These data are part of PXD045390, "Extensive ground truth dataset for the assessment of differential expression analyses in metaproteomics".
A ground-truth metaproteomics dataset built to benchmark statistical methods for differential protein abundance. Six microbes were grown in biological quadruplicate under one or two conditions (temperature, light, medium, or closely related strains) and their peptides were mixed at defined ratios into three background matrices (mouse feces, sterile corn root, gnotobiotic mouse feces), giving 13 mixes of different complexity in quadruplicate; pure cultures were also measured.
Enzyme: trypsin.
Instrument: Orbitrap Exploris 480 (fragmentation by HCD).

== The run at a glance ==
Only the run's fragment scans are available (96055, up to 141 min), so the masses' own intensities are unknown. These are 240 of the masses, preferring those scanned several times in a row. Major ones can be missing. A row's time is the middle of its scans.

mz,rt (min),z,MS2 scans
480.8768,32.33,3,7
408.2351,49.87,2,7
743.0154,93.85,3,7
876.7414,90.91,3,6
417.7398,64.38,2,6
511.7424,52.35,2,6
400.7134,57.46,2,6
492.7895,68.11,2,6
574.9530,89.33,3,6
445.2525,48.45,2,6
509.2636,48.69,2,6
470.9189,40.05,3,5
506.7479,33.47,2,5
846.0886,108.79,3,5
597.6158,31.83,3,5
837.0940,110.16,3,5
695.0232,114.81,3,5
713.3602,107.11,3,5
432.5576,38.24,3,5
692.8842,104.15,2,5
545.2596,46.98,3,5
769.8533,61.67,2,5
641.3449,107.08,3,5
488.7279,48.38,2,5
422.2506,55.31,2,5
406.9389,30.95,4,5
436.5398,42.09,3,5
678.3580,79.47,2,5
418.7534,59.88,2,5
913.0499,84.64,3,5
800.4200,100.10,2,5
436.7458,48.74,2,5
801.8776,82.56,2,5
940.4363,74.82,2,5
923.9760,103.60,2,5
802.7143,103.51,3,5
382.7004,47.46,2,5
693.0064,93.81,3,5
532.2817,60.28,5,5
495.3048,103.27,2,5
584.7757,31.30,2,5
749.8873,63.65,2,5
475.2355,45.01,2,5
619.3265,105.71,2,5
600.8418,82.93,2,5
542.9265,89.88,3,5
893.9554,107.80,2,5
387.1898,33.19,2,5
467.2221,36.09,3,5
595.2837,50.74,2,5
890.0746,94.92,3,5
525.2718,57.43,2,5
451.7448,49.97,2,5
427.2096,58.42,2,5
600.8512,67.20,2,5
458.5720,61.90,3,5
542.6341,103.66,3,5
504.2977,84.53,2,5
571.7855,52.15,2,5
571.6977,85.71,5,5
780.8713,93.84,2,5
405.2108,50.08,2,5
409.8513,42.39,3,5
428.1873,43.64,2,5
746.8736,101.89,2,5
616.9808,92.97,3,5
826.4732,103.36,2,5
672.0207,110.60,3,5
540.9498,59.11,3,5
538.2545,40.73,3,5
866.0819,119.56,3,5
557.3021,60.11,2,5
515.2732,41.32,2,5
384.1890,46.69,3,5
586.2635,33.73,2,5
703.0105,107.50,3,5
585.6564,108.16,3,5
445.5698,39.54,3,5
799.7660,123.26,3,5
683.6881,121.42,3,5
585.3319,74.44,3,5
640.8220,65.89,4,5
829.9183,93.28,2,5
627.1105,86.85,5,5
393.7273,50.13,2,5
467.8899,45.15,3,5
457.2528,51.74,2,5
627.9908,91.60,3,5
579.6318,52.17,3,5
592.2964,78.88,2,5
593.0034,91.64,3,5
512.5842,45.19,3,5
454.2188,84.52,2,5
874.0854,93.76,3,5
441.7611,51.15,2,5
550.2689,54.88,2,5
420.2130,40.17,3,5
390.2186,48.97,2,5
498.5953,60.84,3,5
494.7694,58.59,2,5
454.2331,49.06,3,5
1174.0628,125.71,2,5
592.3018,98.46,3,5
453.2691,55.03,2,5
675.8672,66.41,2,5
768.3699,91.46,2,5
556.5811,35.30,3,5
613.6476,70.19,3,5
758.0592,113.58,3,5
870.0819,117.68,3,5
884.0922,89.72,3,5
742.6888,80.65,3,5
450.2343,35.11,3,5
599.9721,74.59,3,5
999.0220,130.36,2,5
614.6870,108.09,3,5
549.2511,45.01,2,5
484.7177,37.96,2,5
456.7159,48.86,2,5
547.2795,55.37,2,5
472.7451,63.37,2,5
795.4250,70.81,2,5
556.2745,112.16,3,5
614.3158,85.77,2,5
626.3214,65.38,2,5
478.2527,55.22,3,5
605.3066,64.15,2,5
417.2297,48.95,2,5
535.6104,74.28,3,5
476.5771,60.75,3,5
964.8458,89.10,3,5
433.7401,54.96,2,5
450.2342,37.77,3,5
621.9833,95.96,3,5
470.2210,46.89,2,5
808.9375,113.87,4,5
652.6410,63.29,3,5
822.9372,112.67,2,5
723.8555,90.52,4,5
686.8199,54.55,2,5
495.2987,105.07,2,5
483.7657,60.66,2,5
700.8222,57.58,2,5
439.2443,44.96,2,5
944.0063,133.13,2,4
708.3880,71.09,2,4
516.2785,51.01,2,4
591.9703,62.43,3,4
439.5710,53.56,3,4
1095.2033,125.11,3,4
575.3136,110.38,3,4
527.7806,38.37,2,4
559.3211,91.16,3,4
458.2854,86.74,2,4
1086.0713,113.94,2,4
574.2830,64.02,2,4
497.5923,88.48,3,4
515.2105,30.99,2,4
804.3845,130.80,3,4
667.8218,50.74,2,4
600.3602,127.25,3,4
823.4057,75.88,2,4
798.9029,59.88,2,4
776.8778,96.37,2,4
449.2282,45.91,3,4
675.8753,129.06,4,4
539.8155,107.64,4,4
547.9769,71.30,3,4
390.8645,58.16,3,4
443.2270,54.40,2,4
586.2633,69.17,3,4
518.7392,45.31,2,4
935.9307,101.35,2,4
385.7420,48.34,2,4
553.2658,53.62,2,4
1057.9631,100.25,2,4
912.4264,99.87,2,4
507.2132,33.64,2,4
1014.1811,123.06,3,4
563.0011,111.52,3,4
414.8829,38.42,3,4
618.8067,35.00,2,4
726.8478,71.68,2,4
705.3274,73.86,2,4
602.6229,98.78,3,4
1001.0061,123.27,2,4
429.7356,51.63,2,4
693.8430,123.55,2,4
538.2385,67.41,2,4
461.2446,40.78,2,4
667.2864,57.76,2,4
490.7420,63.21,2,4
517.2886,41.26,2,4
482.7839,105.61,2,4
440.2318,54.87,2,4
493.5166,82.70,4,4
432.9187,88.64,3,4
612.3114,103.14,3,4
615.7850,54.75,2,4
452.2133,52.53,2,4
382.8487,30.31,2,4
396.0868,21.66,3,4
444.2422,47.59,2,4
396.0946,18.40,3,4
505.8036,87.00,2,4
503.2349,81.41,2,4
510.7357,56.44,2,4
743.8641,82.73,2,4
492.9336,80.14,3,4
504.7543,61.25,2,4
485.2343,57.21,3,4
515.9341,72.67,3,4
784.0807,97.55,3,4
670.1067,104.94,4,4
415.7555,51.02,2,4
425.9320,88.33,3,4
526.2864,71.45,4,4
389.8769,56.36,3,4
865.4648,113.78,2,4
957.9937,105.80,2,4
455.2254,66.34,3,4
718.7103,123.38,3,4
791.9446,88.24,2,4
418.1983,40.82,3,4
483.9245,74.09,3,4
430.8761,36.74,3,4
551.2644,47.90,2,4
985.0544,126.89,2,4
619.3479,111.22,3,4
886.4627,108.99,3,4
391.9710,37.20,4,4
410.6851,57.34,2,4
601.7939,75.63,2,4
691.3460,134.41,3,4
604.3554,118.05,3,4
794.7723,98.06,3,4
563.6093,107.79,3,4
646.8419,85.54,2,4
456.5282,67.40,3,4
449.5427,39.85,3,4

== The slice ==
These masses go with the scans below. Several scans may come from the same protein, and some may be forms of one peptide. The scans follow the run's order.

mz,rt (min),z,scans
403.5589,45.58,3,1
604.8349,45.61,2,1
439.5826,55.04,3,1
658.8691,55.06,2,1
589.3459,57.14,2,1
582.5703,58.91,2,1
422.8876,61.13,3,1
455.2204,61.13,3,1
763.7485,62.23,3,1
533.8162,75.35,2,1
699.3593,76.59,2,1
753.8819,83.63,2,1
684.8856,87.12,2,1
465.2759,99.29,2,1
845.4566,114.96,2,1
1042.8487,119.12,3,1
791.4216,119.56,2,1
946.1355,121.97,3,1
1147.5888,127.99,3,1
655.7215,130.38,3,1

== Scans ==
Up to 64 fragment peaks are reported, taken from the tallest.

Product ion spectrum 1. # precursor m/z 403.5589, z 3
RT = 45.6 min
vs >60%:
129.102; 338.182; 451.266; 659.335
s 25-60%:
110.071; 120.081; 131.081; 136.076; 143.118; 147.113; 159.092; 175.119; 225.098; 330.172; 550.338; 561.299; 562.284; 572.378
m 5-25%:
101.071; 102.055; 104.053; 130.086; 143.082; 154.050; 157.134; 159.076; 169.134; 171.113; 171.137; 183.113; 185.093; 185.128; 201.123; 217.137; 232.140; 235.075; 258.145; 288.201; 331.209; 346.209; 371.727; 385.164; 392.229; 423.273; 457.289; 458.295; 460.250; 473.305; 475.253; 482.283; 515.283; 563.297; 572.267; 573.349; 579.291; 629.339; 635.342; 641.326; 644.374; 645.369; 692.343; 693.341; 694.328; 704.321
ID: SHLLVPSEAQK (confident, 99%)
Source protein: Transcriptional regulator (pRL110505, Q1M5N1, Rhizobium johnstonii)
Fragment assignments:
| m/z | ion |
|---|---|
| 101.071 | immonium Q |
| 102.055 | immonium E |
| 110.071 | immonium H |
| 129.102 | y1-H2O+ |
| 130.086 | y1-NH3+ |
| 147.113 | y1+ |
| 225.098 | b2+ |
| 258.145 | y2-NH3+ |
| 330.172 | y6++ |
| 338.182 | b3+ |
| 346.209 | y3+ |
| 423.273 | a4+ |
| 451.266 | b4+ |
| 475.253 | y4+ |
| 550.338 | b5+ |
| 562.284 | y5+ |
| 641.326 | y6-H2O+ |
| 659.335 | y6+ |

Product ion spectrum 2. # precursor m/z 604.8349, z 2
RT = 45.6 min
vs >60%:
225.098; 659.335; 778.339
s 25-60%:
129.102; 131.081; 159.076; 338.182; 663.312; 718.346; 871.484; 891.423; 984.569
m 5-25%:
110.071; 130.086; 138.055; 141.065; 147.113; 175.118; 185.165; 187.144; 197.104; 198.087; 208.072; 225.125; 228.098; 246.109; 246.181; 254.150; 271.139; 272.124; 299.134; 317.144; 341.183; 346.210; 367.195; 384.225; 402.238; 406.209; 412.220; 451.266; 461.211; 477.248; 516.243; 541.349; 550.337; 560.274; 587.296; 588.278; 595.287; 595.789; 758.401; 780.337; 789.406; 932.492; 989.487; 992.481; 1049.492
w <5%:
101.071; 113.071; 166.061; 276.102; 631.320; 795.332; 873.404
Same neutral mass as scan 1, in a different charge state and at about the same time. Shared peaks include that scan's b2+, b3+, b4+, b5+, y1+, y3+ and y6+.
ID: SHLLVPSEAQK (confident, 99%)
Source protein: Transcriptional regulator (pRL110505, Q1M5N1, Rhizobium johnstonii)
Fragment assignments:
| m/z | ion |
|---|---|
| 101.071 | immonium Q |
| 110.071 | immonium H |
| 129.102 | y1-H2O+ |
| 130.086 | y1-NH3+ |
| 147.113 | y1+ |
| 197.104 | a2+ |
| 225.098 | b2+ |
| 338.182 | b3+ |
| 346.210 | y3+ |
| 451.266 | b4+ |
| 550.337 | b5+ |
| 659.335 | y6+ |
| 758.401 | y7+ |
| 871.484 | y8+ |
| 984.569 | y9+ |
Probably co-isolated: ASGTLDGEAC(cam)VK/2 at m/z 604.28, with b2+ 159.076, y2+ 246.181, b4+ 317.144, y3+ 406.209, y4+ 477.248, y6+ 663.312, y7+ 778.339, y8+ 891.423, y10+ 1049.492

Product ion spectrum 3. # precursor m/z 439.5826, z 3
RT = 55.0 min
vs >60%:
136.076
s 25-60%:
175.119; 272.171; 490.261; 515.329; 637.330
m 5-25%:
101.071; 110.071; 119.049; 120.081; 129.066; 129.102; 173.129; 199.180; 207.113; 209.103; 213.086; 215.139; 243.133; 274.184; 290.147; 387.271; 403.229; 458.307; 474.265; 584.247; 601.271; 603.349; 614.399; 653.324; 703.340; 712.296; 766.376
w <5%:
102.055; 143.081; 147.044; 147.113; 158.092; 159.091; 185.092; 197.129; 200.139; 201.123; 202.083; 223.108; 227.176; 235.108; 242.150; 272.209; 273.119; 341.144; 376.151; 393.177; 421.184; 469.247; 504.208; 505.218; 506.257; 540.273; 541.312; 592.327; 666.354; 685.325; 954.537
ID: YAKPDQVGALVR (confident, 99%)
Source protein: Aminotransferase (RL1467, Q1MJ98, Rhizobium johnstonii)
Fragment assignments:
| m/z | ion |
|---|---|
| 101.071 | immonium Q |
| 136.076 | immonium Y |
| 158.092 | y1-NH3+ |
| 175.119 | y1+ |
| 207.113 | a2+ |
| 235.108 | b2+ |
| 242.150 | int(GAL) |
| 274.184 | y2+ |
| 341.144 | int(PDQ) |
| 387.271 | y3+ |
| 458.307 | y4+ |
| 515.329 | y5+ |
| 614.399 | y6+ |
| 685.325 | b6-H2O+ |
| 703.340 | b6+ |
| 954.537 | y9+ |

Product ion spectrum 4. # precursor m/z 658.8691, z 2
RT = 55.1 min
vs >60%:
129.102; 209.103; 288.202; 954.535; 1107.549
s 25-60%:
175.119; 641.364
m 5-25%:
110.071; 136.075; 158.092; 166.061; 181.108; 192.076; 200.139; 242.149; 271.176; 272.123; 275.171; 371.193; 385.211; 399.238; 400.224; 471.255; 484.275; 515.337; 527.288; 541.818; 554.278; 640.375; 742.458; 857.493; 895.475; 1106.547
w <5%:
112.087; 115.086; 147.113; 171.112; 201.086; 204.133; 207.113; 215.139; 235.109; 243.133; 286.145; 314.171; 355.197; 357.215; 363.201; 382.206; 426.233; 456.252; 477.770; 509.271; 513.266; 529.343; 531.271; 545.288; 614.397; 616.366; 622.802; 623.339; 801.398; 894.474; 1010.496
Same neutral mass as scan 3, in a different charge state and at about the same time. Shared peaks include that scan's b2+, y1+, y5+, y6+ and y9+.
ID: YAKPDQVGALVR (confident, 98%)
Source protein: Aminotransferase (RL1467, Q1MJ98, Rhizobium johnstonii)
Fragment assignments:
| m/z | ion |
|---|---|
| 112.087 | immonium R-NH3 |
| 136.075 | immonium Y |
| 158.092 | y1-NH3+ |
| 175.119 | y1+ |
| 207.113 | a2+ |
| 235.109 | b2+ |
| 242.149 | int(GAL) |
| 363.201 | b3+ |
| 477.770 | y9++ |
| 513.266 | b10-H2O++ |
| 515.337 | y5+ |
| 541.818 | y10++ |
| 614.397 | y6+ |
| 742.458 | y7+ |
| 857.493 | y8+ |
| 954.535 | y9+ |

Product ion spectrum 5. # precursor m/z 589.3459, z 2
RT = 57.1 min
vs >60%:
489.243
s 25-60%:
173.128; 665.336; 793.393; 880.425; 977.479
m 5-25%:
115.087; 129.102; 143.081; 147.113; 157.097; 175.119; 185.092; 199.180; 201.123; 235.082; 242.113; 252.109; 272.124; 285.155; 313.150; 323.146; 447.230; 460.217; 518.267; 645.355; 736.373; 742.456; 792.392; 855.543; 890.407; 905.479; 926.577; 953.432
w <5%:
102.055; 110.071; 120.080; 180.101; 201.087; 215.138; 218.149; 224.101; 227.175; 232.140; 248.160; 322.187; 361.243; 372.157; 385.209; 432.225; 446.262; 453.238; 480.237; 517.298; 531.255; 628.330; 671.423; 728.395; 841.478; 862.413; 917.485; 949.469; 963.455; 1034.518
ID: NHALANGLVLR (fairly confident, 90%)
Source protein: Aminotransferase (RL1467, Q1MJ98, Rhizobium johnstonii)
Fragment assignments:
| m/z | ion |
|---|---|
| 110.071 | immonium H |
| 175.119 | y1+ |
| 235.082 | b2-NH3+ |
| 252.109 | b2+ |
| 323.146 | b3+ |
| 671.423 | y6+ |
| 742.456 | y7+ |
| 855.543 | y8+ |
| 926.577 | y9+ |
Probably co-isolated: AAELM(ox)QADLAK/2 at m/z 588.80, with b2+ 143.081, y1+ 147.113, y2+ 218.149, b3+ 272.124, b4+ 385.209, y4+ 446.262, y5+ 517.298, y6+ 645.355, y7+ 792.392, y8+ 905.479, y9+ 1034.518

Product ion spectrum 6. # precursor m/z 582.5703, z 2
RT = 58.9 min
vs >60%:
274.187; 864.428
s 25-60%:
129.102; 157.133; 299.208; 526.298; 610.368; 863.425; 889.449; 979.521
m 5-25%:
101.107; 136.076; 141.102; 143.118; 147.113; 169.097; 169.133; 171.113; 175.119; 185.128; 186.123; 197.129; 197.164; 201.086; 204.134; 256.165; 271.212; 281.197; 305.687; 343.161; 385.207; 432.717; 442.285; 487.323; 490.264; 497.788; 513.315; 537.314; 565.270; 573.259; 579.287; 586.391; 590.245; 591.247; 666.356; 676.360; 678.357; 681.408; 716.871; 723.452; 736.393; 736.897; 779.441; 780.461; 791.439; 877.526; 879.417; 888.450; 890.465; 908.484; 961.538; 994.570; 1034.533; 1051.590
ID: no reliable match
Some peaks fit a peptide that may have been co-isolated: IGGDVHVLVAGK/2 at m/z 582.84, with y1+ 147.113, b2+ 171.113, y2+ 204.134, b4+ 343.161, y5+ 487.323, b6+ 579.287, y6+ 586.391, b7+ 678.357, y7+ 723.452, b8+ 791.439, y10+ 994.570, y11+ 1051.590

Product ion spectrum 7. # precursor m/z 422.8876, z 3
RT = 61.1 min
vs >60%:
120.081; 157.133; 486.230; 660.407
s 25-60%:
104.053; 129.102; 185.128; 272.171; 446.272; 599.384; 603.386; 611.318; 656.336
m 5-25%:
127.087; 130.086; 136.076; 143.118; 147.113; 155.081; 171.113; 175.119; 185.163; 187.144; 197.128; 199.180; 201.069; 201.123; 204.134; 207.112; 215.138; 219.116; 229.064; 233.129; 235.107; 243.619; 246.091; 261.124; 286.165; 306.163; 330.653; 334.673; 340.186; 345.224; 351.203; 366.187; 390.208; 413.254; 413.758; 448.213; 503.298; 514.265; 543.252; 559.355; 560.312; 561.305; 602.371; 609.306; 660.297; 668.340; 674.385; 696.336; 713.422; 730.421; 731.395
ID: VRDDIGPYFGK (confident, 99%)
Source protein: Aminotransferase (RL1467, Q1MJ98, Rhizobium johnstonii)
Fragment assignments:
| m/z | ion |
|---|---|
| 120.081 | b2-NH3++ |
| 129.102 | y1-H2O+ |
| 130.086 | y1-NH3+ |
| 136.076 | immonium Y |
| 147.113 | y1+ |
| 204.134 | y2+ |
| 235.107 | b4-NH3++ |
| 243.619 | b4++ |
| 306.163 | y5++ |
| 334.673 | y6++ |
| 351.203 | y3+ |
| 486.230 | b4+ |
| 514.265 | y4+ |
| 611.318 | y5+ |
| 656.336 | b6+ |
| 668.340 | y6+ |

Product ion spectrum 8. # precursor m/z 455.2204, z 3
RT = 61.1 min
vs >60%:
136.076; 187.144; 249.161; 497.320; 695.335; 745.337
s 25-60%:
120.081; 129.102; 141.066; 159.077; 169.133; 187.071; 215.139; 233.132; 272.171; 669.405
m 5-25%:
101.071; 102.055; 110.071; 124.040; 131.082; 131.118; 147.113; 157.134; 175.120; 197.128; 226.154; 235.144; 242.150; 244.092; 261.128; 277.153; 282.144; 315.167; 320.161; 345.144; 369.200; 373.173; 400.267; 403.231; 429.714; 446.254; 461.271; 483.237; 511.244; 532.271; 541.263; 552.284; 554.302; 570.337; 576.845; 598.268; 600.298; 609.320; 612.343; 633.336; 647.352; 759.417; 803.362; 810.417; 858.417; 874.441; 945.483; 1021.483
ID: GEGVYIFDNHGR (confident, 99%)
Source protein: Aminotransferase (RL1467, Q1MJ98, Rhizobium johnstonii)
Fragment assignments:
| m/z | ion |
|---|---|
| 102.055 | immonium E |
| 110.071 | immonium H |
| 120.081 | immonium F |
| 136.076 | immonium Y |
| 159.077 | a2+ |
| 175.120 | y1+ |
| 187.071 | b2+ |
| 244.092 | b3+ |
| 320.161 | int(GVY) |
| 369.200 | y3+ |
| 373.173 | y6++ |
| 429.714 | y7++ |
| 483.237 | y4+ |
| 511.244 | y8++ |
| 598.268 | y5+ |
| 745.337 | y6+ |
| 858.417 | y7+ |
| 1021.483 | y8+ |

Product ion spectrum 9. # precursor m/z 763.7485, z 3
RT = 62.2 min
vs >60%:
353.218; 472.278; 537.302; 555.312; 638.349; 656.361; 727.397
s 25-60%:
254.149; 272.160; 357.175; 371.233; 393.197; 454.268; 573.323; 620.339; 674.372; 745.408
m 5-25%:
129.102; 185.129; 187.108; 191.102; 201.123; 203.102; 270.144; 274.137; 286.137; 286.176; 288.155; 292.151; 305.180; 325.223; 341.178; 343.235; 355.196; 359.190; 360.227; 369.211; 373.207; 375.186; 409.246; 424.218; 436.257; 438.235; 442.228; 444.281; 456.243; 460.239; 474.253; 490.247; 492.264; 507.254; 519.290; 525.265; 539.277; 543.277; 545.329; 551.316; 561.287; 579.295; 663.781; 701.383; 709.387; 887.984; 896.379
ID: unknown

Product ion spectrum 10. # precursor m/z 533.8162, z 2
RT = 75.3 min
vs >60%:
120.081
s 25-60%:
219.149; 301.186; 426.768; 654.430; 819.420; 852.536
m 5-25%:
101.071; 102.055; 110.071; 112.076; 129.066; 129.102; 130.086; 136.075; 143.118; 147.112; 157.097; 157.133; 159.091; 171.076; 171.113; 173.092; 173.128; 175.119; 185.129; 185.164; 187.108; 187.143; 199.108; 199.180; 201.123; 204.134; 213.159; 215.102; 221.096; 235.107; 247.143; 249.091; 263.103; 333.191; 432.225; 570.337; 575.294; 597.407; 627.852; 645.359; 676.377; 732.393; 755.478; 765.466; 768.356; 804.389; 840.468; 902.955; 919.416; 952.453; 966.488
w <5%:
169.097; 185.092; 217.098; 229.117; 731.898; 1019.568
ID: VDPTGPLIVR (confident, 99%)
Source protein: HTH-type transcriptional regulator TtuA (pRL100447, Q1M759, Rhizobium johnstonii)
Fragment assignments:
| m/z | ion |
|---|---|
| 175.119 | y1+ |
| 187.108 | a2+ |
| 215.102 | b2+ |
| 426.768 | y8++ |
| 597.407 | y5+ |
| 654.430 | y6+ |
| 755.478 | y7+ |
| 852.536 | y8+ |
Probably co-isolated: FDGSDLMPGK/2 at m/z 533.75, with y1+ 147.112, y2+ 204.134, b2+ 263.103, y3+ 301.186, y4+ 432.225, y8+ 804.389, y9+ 919.416

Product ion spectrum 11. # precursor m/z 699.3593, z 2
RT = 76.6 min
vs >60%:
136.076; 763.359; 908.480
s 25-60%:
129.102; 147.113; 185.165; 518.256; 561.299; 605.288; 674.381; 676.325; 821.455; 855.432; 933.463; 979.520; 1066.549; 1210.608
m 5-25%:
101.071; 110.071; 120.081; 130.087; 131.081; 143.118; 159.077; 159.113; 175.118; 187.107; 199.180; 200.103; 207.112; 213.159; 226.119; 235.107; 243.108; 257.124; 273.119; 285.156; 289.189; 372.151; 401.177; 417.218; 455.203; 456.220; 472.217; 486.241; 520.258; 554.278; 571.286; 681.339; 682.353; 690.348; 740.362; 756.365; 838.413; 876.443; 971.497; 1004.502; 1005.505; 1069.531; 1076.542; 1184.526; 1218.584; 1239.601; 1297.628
ID: VSGSSASFLSEAVR isolated at M+1 (confident, 99%)
Source protein: HTH-type transcriptional regulator TtuA (pRL100447, Q1M759, Rhizobium johnstonii)
Fragment assignments:
| m/z | ion |
|---|---|
| 120.081 | immonium F |
| 159.113 | a2+ |
| 175.118 | y1+ |
| 187.107 | b2+ |
| 226.119 | b3-H2O+ |
| 561.299 | y5+ |
| 674.381 | y6+ |
| 690.348 | precursor-NH3++ |
| 821.455 | y7+ |
| 908.480 | y8+ |
| 979.520 | y9+ |
| 1066.549 | y10+ |
| 1210.608 | y12+ |
| 1297.628 | y13+ |

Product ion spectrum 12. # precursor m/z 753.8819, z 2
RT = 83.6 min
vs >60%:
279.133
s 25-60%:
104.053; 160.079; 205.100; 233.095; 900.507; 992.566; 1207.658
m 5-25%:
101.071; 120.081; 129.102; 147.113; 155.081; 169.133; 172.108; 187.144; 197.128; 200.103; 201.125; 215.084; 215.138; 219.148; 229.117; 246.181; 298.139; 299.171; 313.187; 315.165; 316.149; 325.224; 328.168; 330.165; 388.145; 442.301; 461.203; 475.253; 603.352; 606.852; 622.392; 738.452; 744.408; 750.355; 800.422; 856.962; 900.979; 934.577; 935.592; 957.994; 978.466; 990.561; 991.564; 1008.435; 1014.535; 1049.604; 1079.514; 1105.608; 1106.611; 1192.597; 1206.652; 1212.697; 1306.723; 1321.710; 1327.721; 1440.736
ID: ASGVLTDLSGTVC(cam)AR (fairly confident, 90%)
Source protein: Transcriptional regulator (pRL110505, Q1M5N1, Rhizobium johnstonii)
Fragment assignments:
| m/z | ion |
|---|---|
| 315.165 | b4+ |
| 750.355 | y7+ |
| 978.466 | y9+ |
| 1079.514 | y10+ |
| 1192.597 | y11+ |

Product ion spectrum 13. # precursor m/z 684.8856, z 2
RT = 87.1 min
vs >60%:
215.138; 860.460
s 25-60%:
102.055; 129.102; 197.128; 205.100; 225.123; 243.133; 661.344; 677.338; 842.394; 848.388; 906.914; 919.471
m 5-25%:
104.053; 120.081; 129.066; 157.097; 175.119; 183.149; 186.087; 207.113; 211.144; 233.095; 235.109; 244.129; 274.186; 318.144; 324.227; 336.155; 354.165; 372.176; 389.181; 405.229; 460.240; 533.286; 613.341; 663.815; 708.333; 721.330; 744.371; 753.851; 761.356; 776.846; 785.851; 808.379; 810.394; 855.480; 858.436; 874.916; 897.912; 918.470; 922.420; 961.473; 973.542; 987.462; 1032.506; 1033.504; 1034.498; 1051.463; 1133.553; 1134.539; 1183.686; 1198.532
ID: GQPIIPYTINPR (leaning, 75%)
Source protein: Transcriptional regulator (pRL110505, Q1M5N1, Rhizobium johnstonii), if the peptide is right
Fragment assignments:
| m/z | ion |
|---|---|
| 175.119 | y1+ |
| 186.087 | b2+ |
| 860.460 | y7+ |
| 973.542 | y8+ |
| 1183.686 | y10+ |
Probably co-isolated: EIELEDKFENM(ox)GAQMVR/3 at m/z 685.66, with b2+ 243.133, y2+ 274.186, b3+ 372.176, y3+ 405.229, y4+ 533.286, y6+ 661.344, y7+ 808.379, y8+ 922.420, y9+ 1051.463, y10+ 1198.532

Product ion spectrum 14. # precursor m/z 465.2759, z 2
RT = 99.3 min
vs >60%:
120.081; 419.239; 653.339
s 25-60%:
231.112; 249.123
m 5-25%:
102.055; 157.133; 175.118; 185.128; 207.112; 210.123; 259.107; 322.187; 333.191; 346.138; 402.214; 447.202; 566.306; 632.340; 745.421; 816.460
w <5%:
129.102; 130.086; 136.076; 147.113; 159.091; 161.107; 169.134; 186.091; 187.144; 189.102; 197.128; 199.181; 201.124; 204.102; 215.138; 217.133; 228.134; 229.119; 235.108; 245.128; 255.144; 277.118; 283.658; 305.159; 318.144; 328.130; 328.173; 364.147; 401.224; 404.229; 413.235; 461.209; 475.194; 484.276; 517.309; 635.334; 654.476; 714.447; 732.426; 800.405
ID: LALDLAWK (fairly confident, 90%)
Source protein: Aminotransferase (RL1467, Q1MJ98, Rhizobium johnstonii)
Fragment assignments:
| m/z | ion |
|---|---|
| 129.102 | y1-H2O+ |
| 130.086 | y1-NH3+ |
| 147.113 | y1+ |
| 157.133 | a2+ |
| 159.091 | immonium W |
| 185.128 | b2+ |
| 333.191 | y2+ |
| 404.229 | y3+ |
| 413.235 | b4+ |
| 517.309 | y4+ |
| 632.340 | y5+ |
| 745.421 | y6+ |
| 816.460 | y7+ |
Probably co-isolated: EFSFPFR/2 at m/z 465.23, with y1+ 175.118, b2+ 277.118, y2+ 322.187, b3+ 364.147, y3+ 419.239, y4+ 566.306, y5+ 653.339, y6+ 800.405

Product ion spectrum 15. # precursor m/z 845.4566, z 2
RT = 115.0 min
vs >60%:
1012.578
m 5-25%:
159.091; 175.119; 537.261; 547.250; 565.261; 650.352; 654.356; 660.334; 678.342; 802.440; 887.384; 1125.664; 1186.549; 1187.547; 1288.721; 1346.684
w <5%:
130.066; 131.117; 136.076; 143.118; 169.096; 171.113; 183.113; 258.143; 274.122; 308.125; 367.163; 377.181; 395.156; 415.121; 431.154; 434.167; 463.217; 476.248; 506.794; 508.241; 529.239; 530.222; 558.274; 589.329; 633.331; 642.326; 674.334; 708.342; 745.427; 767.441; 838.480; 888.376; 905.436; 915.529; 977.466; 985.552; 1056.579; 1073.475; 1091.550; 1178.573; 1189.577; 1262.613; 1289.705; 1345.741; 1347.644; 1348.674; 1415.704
ID: GLSSGYLPIGGVLVSDR (fairly confident, 90%)
Source protein: Aminotransferase (RL1467, Q1MJ98, Rhizobium johnstonii)
Fragment assignments:
| m/z | ion |
|---|---|
| 136.076 | immonium Y |
| 143.118 | a2+ |
| 171.113 | b2+ |
| 175.119 | y1+ |
| 258.143 | b3+ |
| 308.125 | int(SGY) |
| 377.181 | y3+ |
| 395.156 | int(SSGY) |
| 476.248 | y4+ |
| 506.794 | y10++ |
| 547.250 | b6-H2O+ |
| 565.261 | b6+ |
| 589.329 | y5+ |
| 650.352 | a7+ |
| 660.334 | b7-H2O+ |
| 678.342 | b7+ |
| 745.427 | y7+ |
| 802.440 | y8+ |
| 915.529 | y9+ |
| 1012.578 | y10+ |
| 1125.664 | y11+ |
| 1288.721 | y12+ |
| 1345.741 | y13+ |
Probably co-isolated: LC(cam)PDM(ox)AFAIGPLPDR/2 at m/z 844.91, with b2+ 274.122, y6+ 654.356, y7+ 767.441, y8+ 838.480, y9+ 985.552, y10+ 1056.579, y13+ 1415.704

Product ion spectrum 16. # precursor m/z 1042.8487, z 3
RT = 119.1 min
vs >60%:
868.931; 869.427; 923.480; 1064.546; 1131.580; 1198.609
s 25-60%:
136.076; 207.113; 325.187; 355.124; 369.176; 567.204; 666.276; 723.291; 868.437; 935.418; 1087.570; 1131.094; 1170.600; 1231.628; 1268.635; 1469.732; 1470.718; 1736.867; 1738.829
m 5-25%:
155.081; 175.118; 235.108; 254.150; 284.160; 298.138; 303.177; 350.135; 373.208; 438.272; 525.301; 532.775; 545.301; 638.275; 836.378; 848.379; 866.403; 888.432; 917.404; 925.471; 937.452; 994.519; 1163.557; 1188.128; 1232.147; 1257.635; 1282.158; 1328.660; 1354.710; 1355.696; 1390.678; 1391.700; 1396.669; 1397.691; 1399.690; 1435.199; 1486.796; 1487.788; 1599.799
ID: YADGGTTSLSPLNLPGWQGFPVGHELEQR (confident, 99%)
Source protein: Transcriptional regulator (pRL110505, Q1M5N1, Rhizobium johnstonii)
Fragment assignments:
| m/z | ion |
|---|---|
| 136.076 | immonium Y |
| 155.081 | int(PG) |
| 175.118 | y1+ |
| 207.113 | a2+ |
| 235.108 | b2+ |
| 254.150 | int(PVG) |
| 303.177 | y2+ |
| 325.187 | int(PLN) |
| 350.135 | b3+ |
| 438.272 | int(PLNL) |
| 532.775 | y9++ |
| 545.301 | y4+ |
| 638.275 | a7+ |
| 666.276 | b7+ |
| 848.379 | b9-H2O+ |
| 866.403 | b9+ |
| 868.437 | y7+ |
| 868.931 | y15++ |
| 869.427 | y15++ isotope |
| 925.471 | y16++ |
| 935.418 | b10-H2O+ |
| 1064.546 | y9+ |
| 1087.570 | y19++ |
| 1131.094 | y20++ |
| 1163.557 | b12+ |
| 1268.635 | y11+ |
| 1390.678 | b14+ |
| 1396.669 | y12+ |
| 1469.732 | b15-H2O+ |
| 1470.718 | b15-NH3+ |
| 1736.867 | y15+ |

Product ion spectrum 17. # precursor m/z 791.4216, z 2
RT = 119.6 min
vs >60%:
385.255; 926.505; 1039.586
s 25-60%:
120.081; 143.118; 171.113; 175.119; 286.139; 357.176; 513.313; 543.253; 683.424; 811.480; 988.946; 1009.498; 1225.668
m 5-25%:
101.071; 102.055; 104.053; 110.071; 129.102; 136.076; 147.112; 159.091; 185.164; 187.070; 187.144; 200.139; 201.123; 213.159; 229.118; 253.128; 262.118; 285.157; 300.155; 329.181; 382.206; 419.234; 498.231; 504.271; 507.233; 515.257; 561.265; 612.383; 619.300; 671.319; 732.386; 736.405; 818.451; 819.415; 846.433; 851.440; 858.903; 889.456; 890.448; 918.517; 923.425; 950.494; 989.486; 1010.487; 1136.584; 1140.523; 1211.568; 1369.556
ID: GLDAWLDQAVQPLR (confident, 99%)
Source protein: Transcriptional regulator (pRL110505, Q1M5N1, Rhizobium johnstonii)
Fragment assignments:
| m/z | ion |
|---|---|
| 101.071 | immonium Q |
| 143.118 | a2+ |
| 159.091 | immonium W |
| 171.113 | b2+ |
| 175.119 | y1+ |
| 187.070 | int(DA) |
| 286.139 | b3+ |
| 300.155 | int(LDA) |
| 329.181 | a4+ |
| 357.176 | b4+ |
| 385.255 | y3+ |
| 513.313 | y4+ |
| 515.257 | a5+ |
| 543.253 | b5+ |
| 612.383 | y5+ |
| 683.424 | y6+ |
| 811.480 | y7+ |
| 926.505 | y8+ |
| 1039.586 | y9+ |
| 1225.668 | y10+ |
Probably co-isolated: EVFNAPGAGVAM(ox)AMYNLDESIR/3 at m/z 791.04, with b2+ 229.118, b5+ 561.265, y5+ 619.300, y6+ 732.386, y7+ 846.433, y8+ 1009.498, y10+ 1211.568

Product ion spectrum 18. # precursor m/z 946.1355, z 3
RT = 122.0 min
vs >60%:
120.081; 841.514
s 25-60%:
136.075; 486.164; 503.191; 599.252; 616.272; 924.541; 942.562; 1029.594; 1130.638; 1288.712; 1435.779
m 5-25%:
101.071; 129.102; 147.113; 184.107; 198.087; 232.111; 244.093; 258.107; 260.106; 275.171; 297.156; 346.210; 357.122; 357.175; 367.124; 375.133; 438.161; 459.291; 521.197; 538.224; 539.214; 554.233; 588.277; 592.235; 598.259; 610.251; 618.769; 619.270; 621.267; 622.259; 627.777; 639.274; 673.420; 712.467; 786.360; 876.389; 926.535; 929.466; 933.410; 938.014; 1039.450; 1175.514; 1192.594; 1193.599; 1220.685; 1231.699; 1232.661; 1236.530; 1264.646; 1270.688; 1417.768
ID: QMNELPYYNTFFGTTSTPATLLAQK (confident, 99%)
Source protein: Aminotransferase (RL1467, Q1MJ98, Rhizobium johnstonii)
Fragment assignments:
| m/z | ion |
|---|---|
| 101.071 | a1+ |
| 120.081 | immonium F |
| 129.102 | y1-H2O+ |
| 136.075 | immonium Y |
| 147.113 | y1+ |
| 232.111 | a2+ |
| 244.093 | int(NE) |
| 260.106 | b2+ |
| 275.171 | y2+ |
| 346.210 | y3+ |
| 357.122 | b3-NH3+ |
| 357.175 | int(NEL) |
| 375.133 | int(MNE) |
| 459.291 | y4+ |
| 486.164 | b4-NH3+ |
| 503.191 | b4+ |
| 588.277 | a5+ |
| 598.259 | b5-H2O+ |
| 599.252 | b5-NH3+ |
| 616.272 | b5+ |
| 639.274 | int(PYYNT) |
| 673.420 | y6+ |
| 841.514 | y8+ |
| 876.389 | b7+ |
| 924.541 | y9-H2O+ |
| 942.562 | y9+ |
| 1029.594 | y10+ |
| 1039.450 | b8+ |
| 1130.638 | y11+ |
| 1231.699 | y12+ |
| 1236.530 | b10-H2O+ |
| 1270.688 | y13-H2O+ |
| 1288.712 | y13+ |
| 1417.768 | y14-H2O+ |
| 1435.779 | y14+ |

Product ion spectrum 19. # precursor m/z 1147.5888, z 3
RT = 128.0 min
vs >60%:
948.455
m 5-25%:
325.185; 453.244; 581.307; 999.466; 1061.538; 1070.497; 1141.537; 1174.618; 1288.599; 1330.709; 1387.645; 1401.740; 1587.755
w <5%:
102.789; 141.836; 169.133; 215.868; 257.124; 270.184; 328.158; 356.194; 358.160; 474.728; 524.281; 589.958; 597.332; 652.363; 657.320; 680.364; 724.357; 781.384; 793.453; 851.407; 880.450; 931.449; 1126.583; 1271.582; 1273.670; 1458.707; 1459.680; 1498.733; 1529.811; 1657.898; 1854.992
ID: IDELGEENVAAFVAEPVQGAAGVIIPPETYWR (confident, 99%)
Source protein: Aminotransferase (RL1467, Q1MJ98, Rhizobium johnstonii)
Fragment assignments:
| m/z | ion |
|---|---|
| 257.124 | int(QGA) |
| 325.185 | int(PVQ) |
| 328.158 | int(QGAA) |
| 356.194 | int(NVAA) |
| 358.160 | b3+ |
| 453.244 | int(PVQGA) |
| 474.728 | y7++ |
| 524.281 | int(PVQGAA) |
| 657.320 | b6+ |
| 851.407 | y6+ |
| 948.455 | y7+ |
| 999.466 | b9+ |
| 1061.538 | y8+ |
| 1070.497 | b10+ |
| 1141.537 | b11+ |
| 1174.618 | y9+ |
| 1271.582 | b12-NH3+ |
| 1273.670 | y10+ |
| 1288.599 | b12+ |
| 1330.709 | y11+ |
| 1401.740 | y12+ |
| 1458.707 | b14+ |
| 1529.811 | y14+ |
| 1587.755 | b15+ |

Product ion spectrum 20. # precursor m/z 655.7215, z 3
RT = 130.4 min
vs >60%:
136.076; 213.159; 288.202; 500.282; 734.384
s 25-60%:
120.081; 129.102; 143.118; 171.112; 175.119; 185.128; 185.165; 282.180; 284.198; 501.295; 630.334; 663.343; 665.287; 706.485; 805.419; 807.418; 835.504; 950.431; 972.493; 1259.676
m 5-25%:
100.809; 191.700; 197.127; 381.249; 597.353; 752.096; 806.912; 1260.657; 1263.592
ID: LVLPAIVPPFLAAYPDIR (fairly confident, 90%)
Source protein: HTH-type transcriptional regulator TtuA (pRL100447, Q1M759, Rhizobium johnstonii)
Fragment assignments:
| m/z | ion |
|---|---|
| 120.081 | immonium F |
| 136.076 | immonium Y |
| 175.119 | y1+ |
| 185.128 | int(AI) |
| 185.165 | a2+ |
| 197.127 | int(VP) |
| 213.159 | b2+ |
| 282.180 | int(LPA) |
| 284.198 | int(AIV) |
| 288.202 | y2+ |
| 381.249 | int(VLPA) |
| 500.282 | y4+ |
| 663.343 | y5+ |
| 706.485 | b7+ |
| 734.384 | y6+ |
| 805.419 | y7+ |
| 1259.676 | y11+ |

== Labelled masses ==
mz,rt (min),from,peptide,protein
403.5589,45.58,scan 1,SHLLVPSEAQK,Transcriptional regulator (Q1M5N1)
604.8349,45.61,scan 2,SHLLVPSEAQK,Transcriptional regulator (Q1M5N1)
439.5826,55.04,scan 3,YAKPDQVGALVR,Aminotransferase (Q1MJ98)
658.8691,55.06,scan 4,YAKPDQVGALVR,Aminotransferase (Q1MJ98)
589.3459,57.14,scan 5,NHALANGLVLR,Aminotransferase (Q1MJ98)
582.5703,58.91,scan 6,unlabelled,-
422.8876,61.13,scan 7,VRDDIGPYFGK,Aminotransferase (Q1MJ98)
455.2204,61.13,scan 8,GEGVYIFDNHGR,Aminotransferase (Q1MJ98)
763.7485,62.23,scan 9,unlabelled,-
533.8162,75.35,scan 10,VDPTGPLIVR,HTH-type transcriptional regulator TtuA (Q1M759)
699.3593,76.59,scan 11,VSGSSASFLSEAVR isolated at M+1,HTH-type transcriptional regulator TtuA (Q1M759)
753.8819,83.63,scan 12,ASGVLTDLSGTVC(cam)AR,Transcriptional regulator (Q1M5N1)
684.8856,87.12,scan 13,GQPIIPYTINPR (uncertain),"Transcriptional regulator (Q1M5N1), if the peptide is right"
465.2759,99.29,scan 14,LALDLAWK,Aminotransferase (Q1MJ98)
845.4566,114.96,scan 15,GLSSGYLPIGGVLVSDR,Aminotransferase (Q1MJ98)
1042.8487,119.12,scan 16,YADGGTTSLSPLNLPGWQGFPVGHELEQR,Transcriptional regulator (Q1M5N1)
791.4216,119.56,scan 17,GLDAWLDQAVQPLR,Transcriptional regulator (Q1M5N1)
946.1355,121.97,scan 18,QMNELPYYNTFFGTTSTPATLLAQK,Aminotransferase (Q1MJ98)
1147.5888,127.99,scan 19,IDELGEENVAAFVAEPVQGAAGVIIPPETYWR,Aminotransferase (Q1MJ98)
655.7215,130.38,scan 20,LVLPAIVPPFLAAYPDIR,HTH-type transcriptional regulator TtuA (Q1M759)

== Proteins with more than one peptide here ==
- Scans 1, 2, 12, 16 and 17: 4 peptides of Transcriptional regulator (pRL110505, Q1M5N1, Rhizobium johnstonii). These scans cover residues 56-66, 95-109, 155-183 and 301-314 of its 400 residues. Scan 13 may belong here too.
- Scans 3, 4, 5, 7, 8, 14, 15, 18 and 19: 8 peptides of Aminotransferase (RL1467, Q1MJ98, Rhizobium johnstonii). These scans cover residues 39-50, 78-102, 212-243, 289-305, 349-359, 394-416 and 444-451 of its 455 residues.
- Scans 10, 11 and 20: 3 peptides of HTH-type transcriptional regulator TtuA (pRL100447, Q1M759, Rhizobium johnstonii). These scans cover residues 26-39, 106-123 and 217-226 of its 302 residues.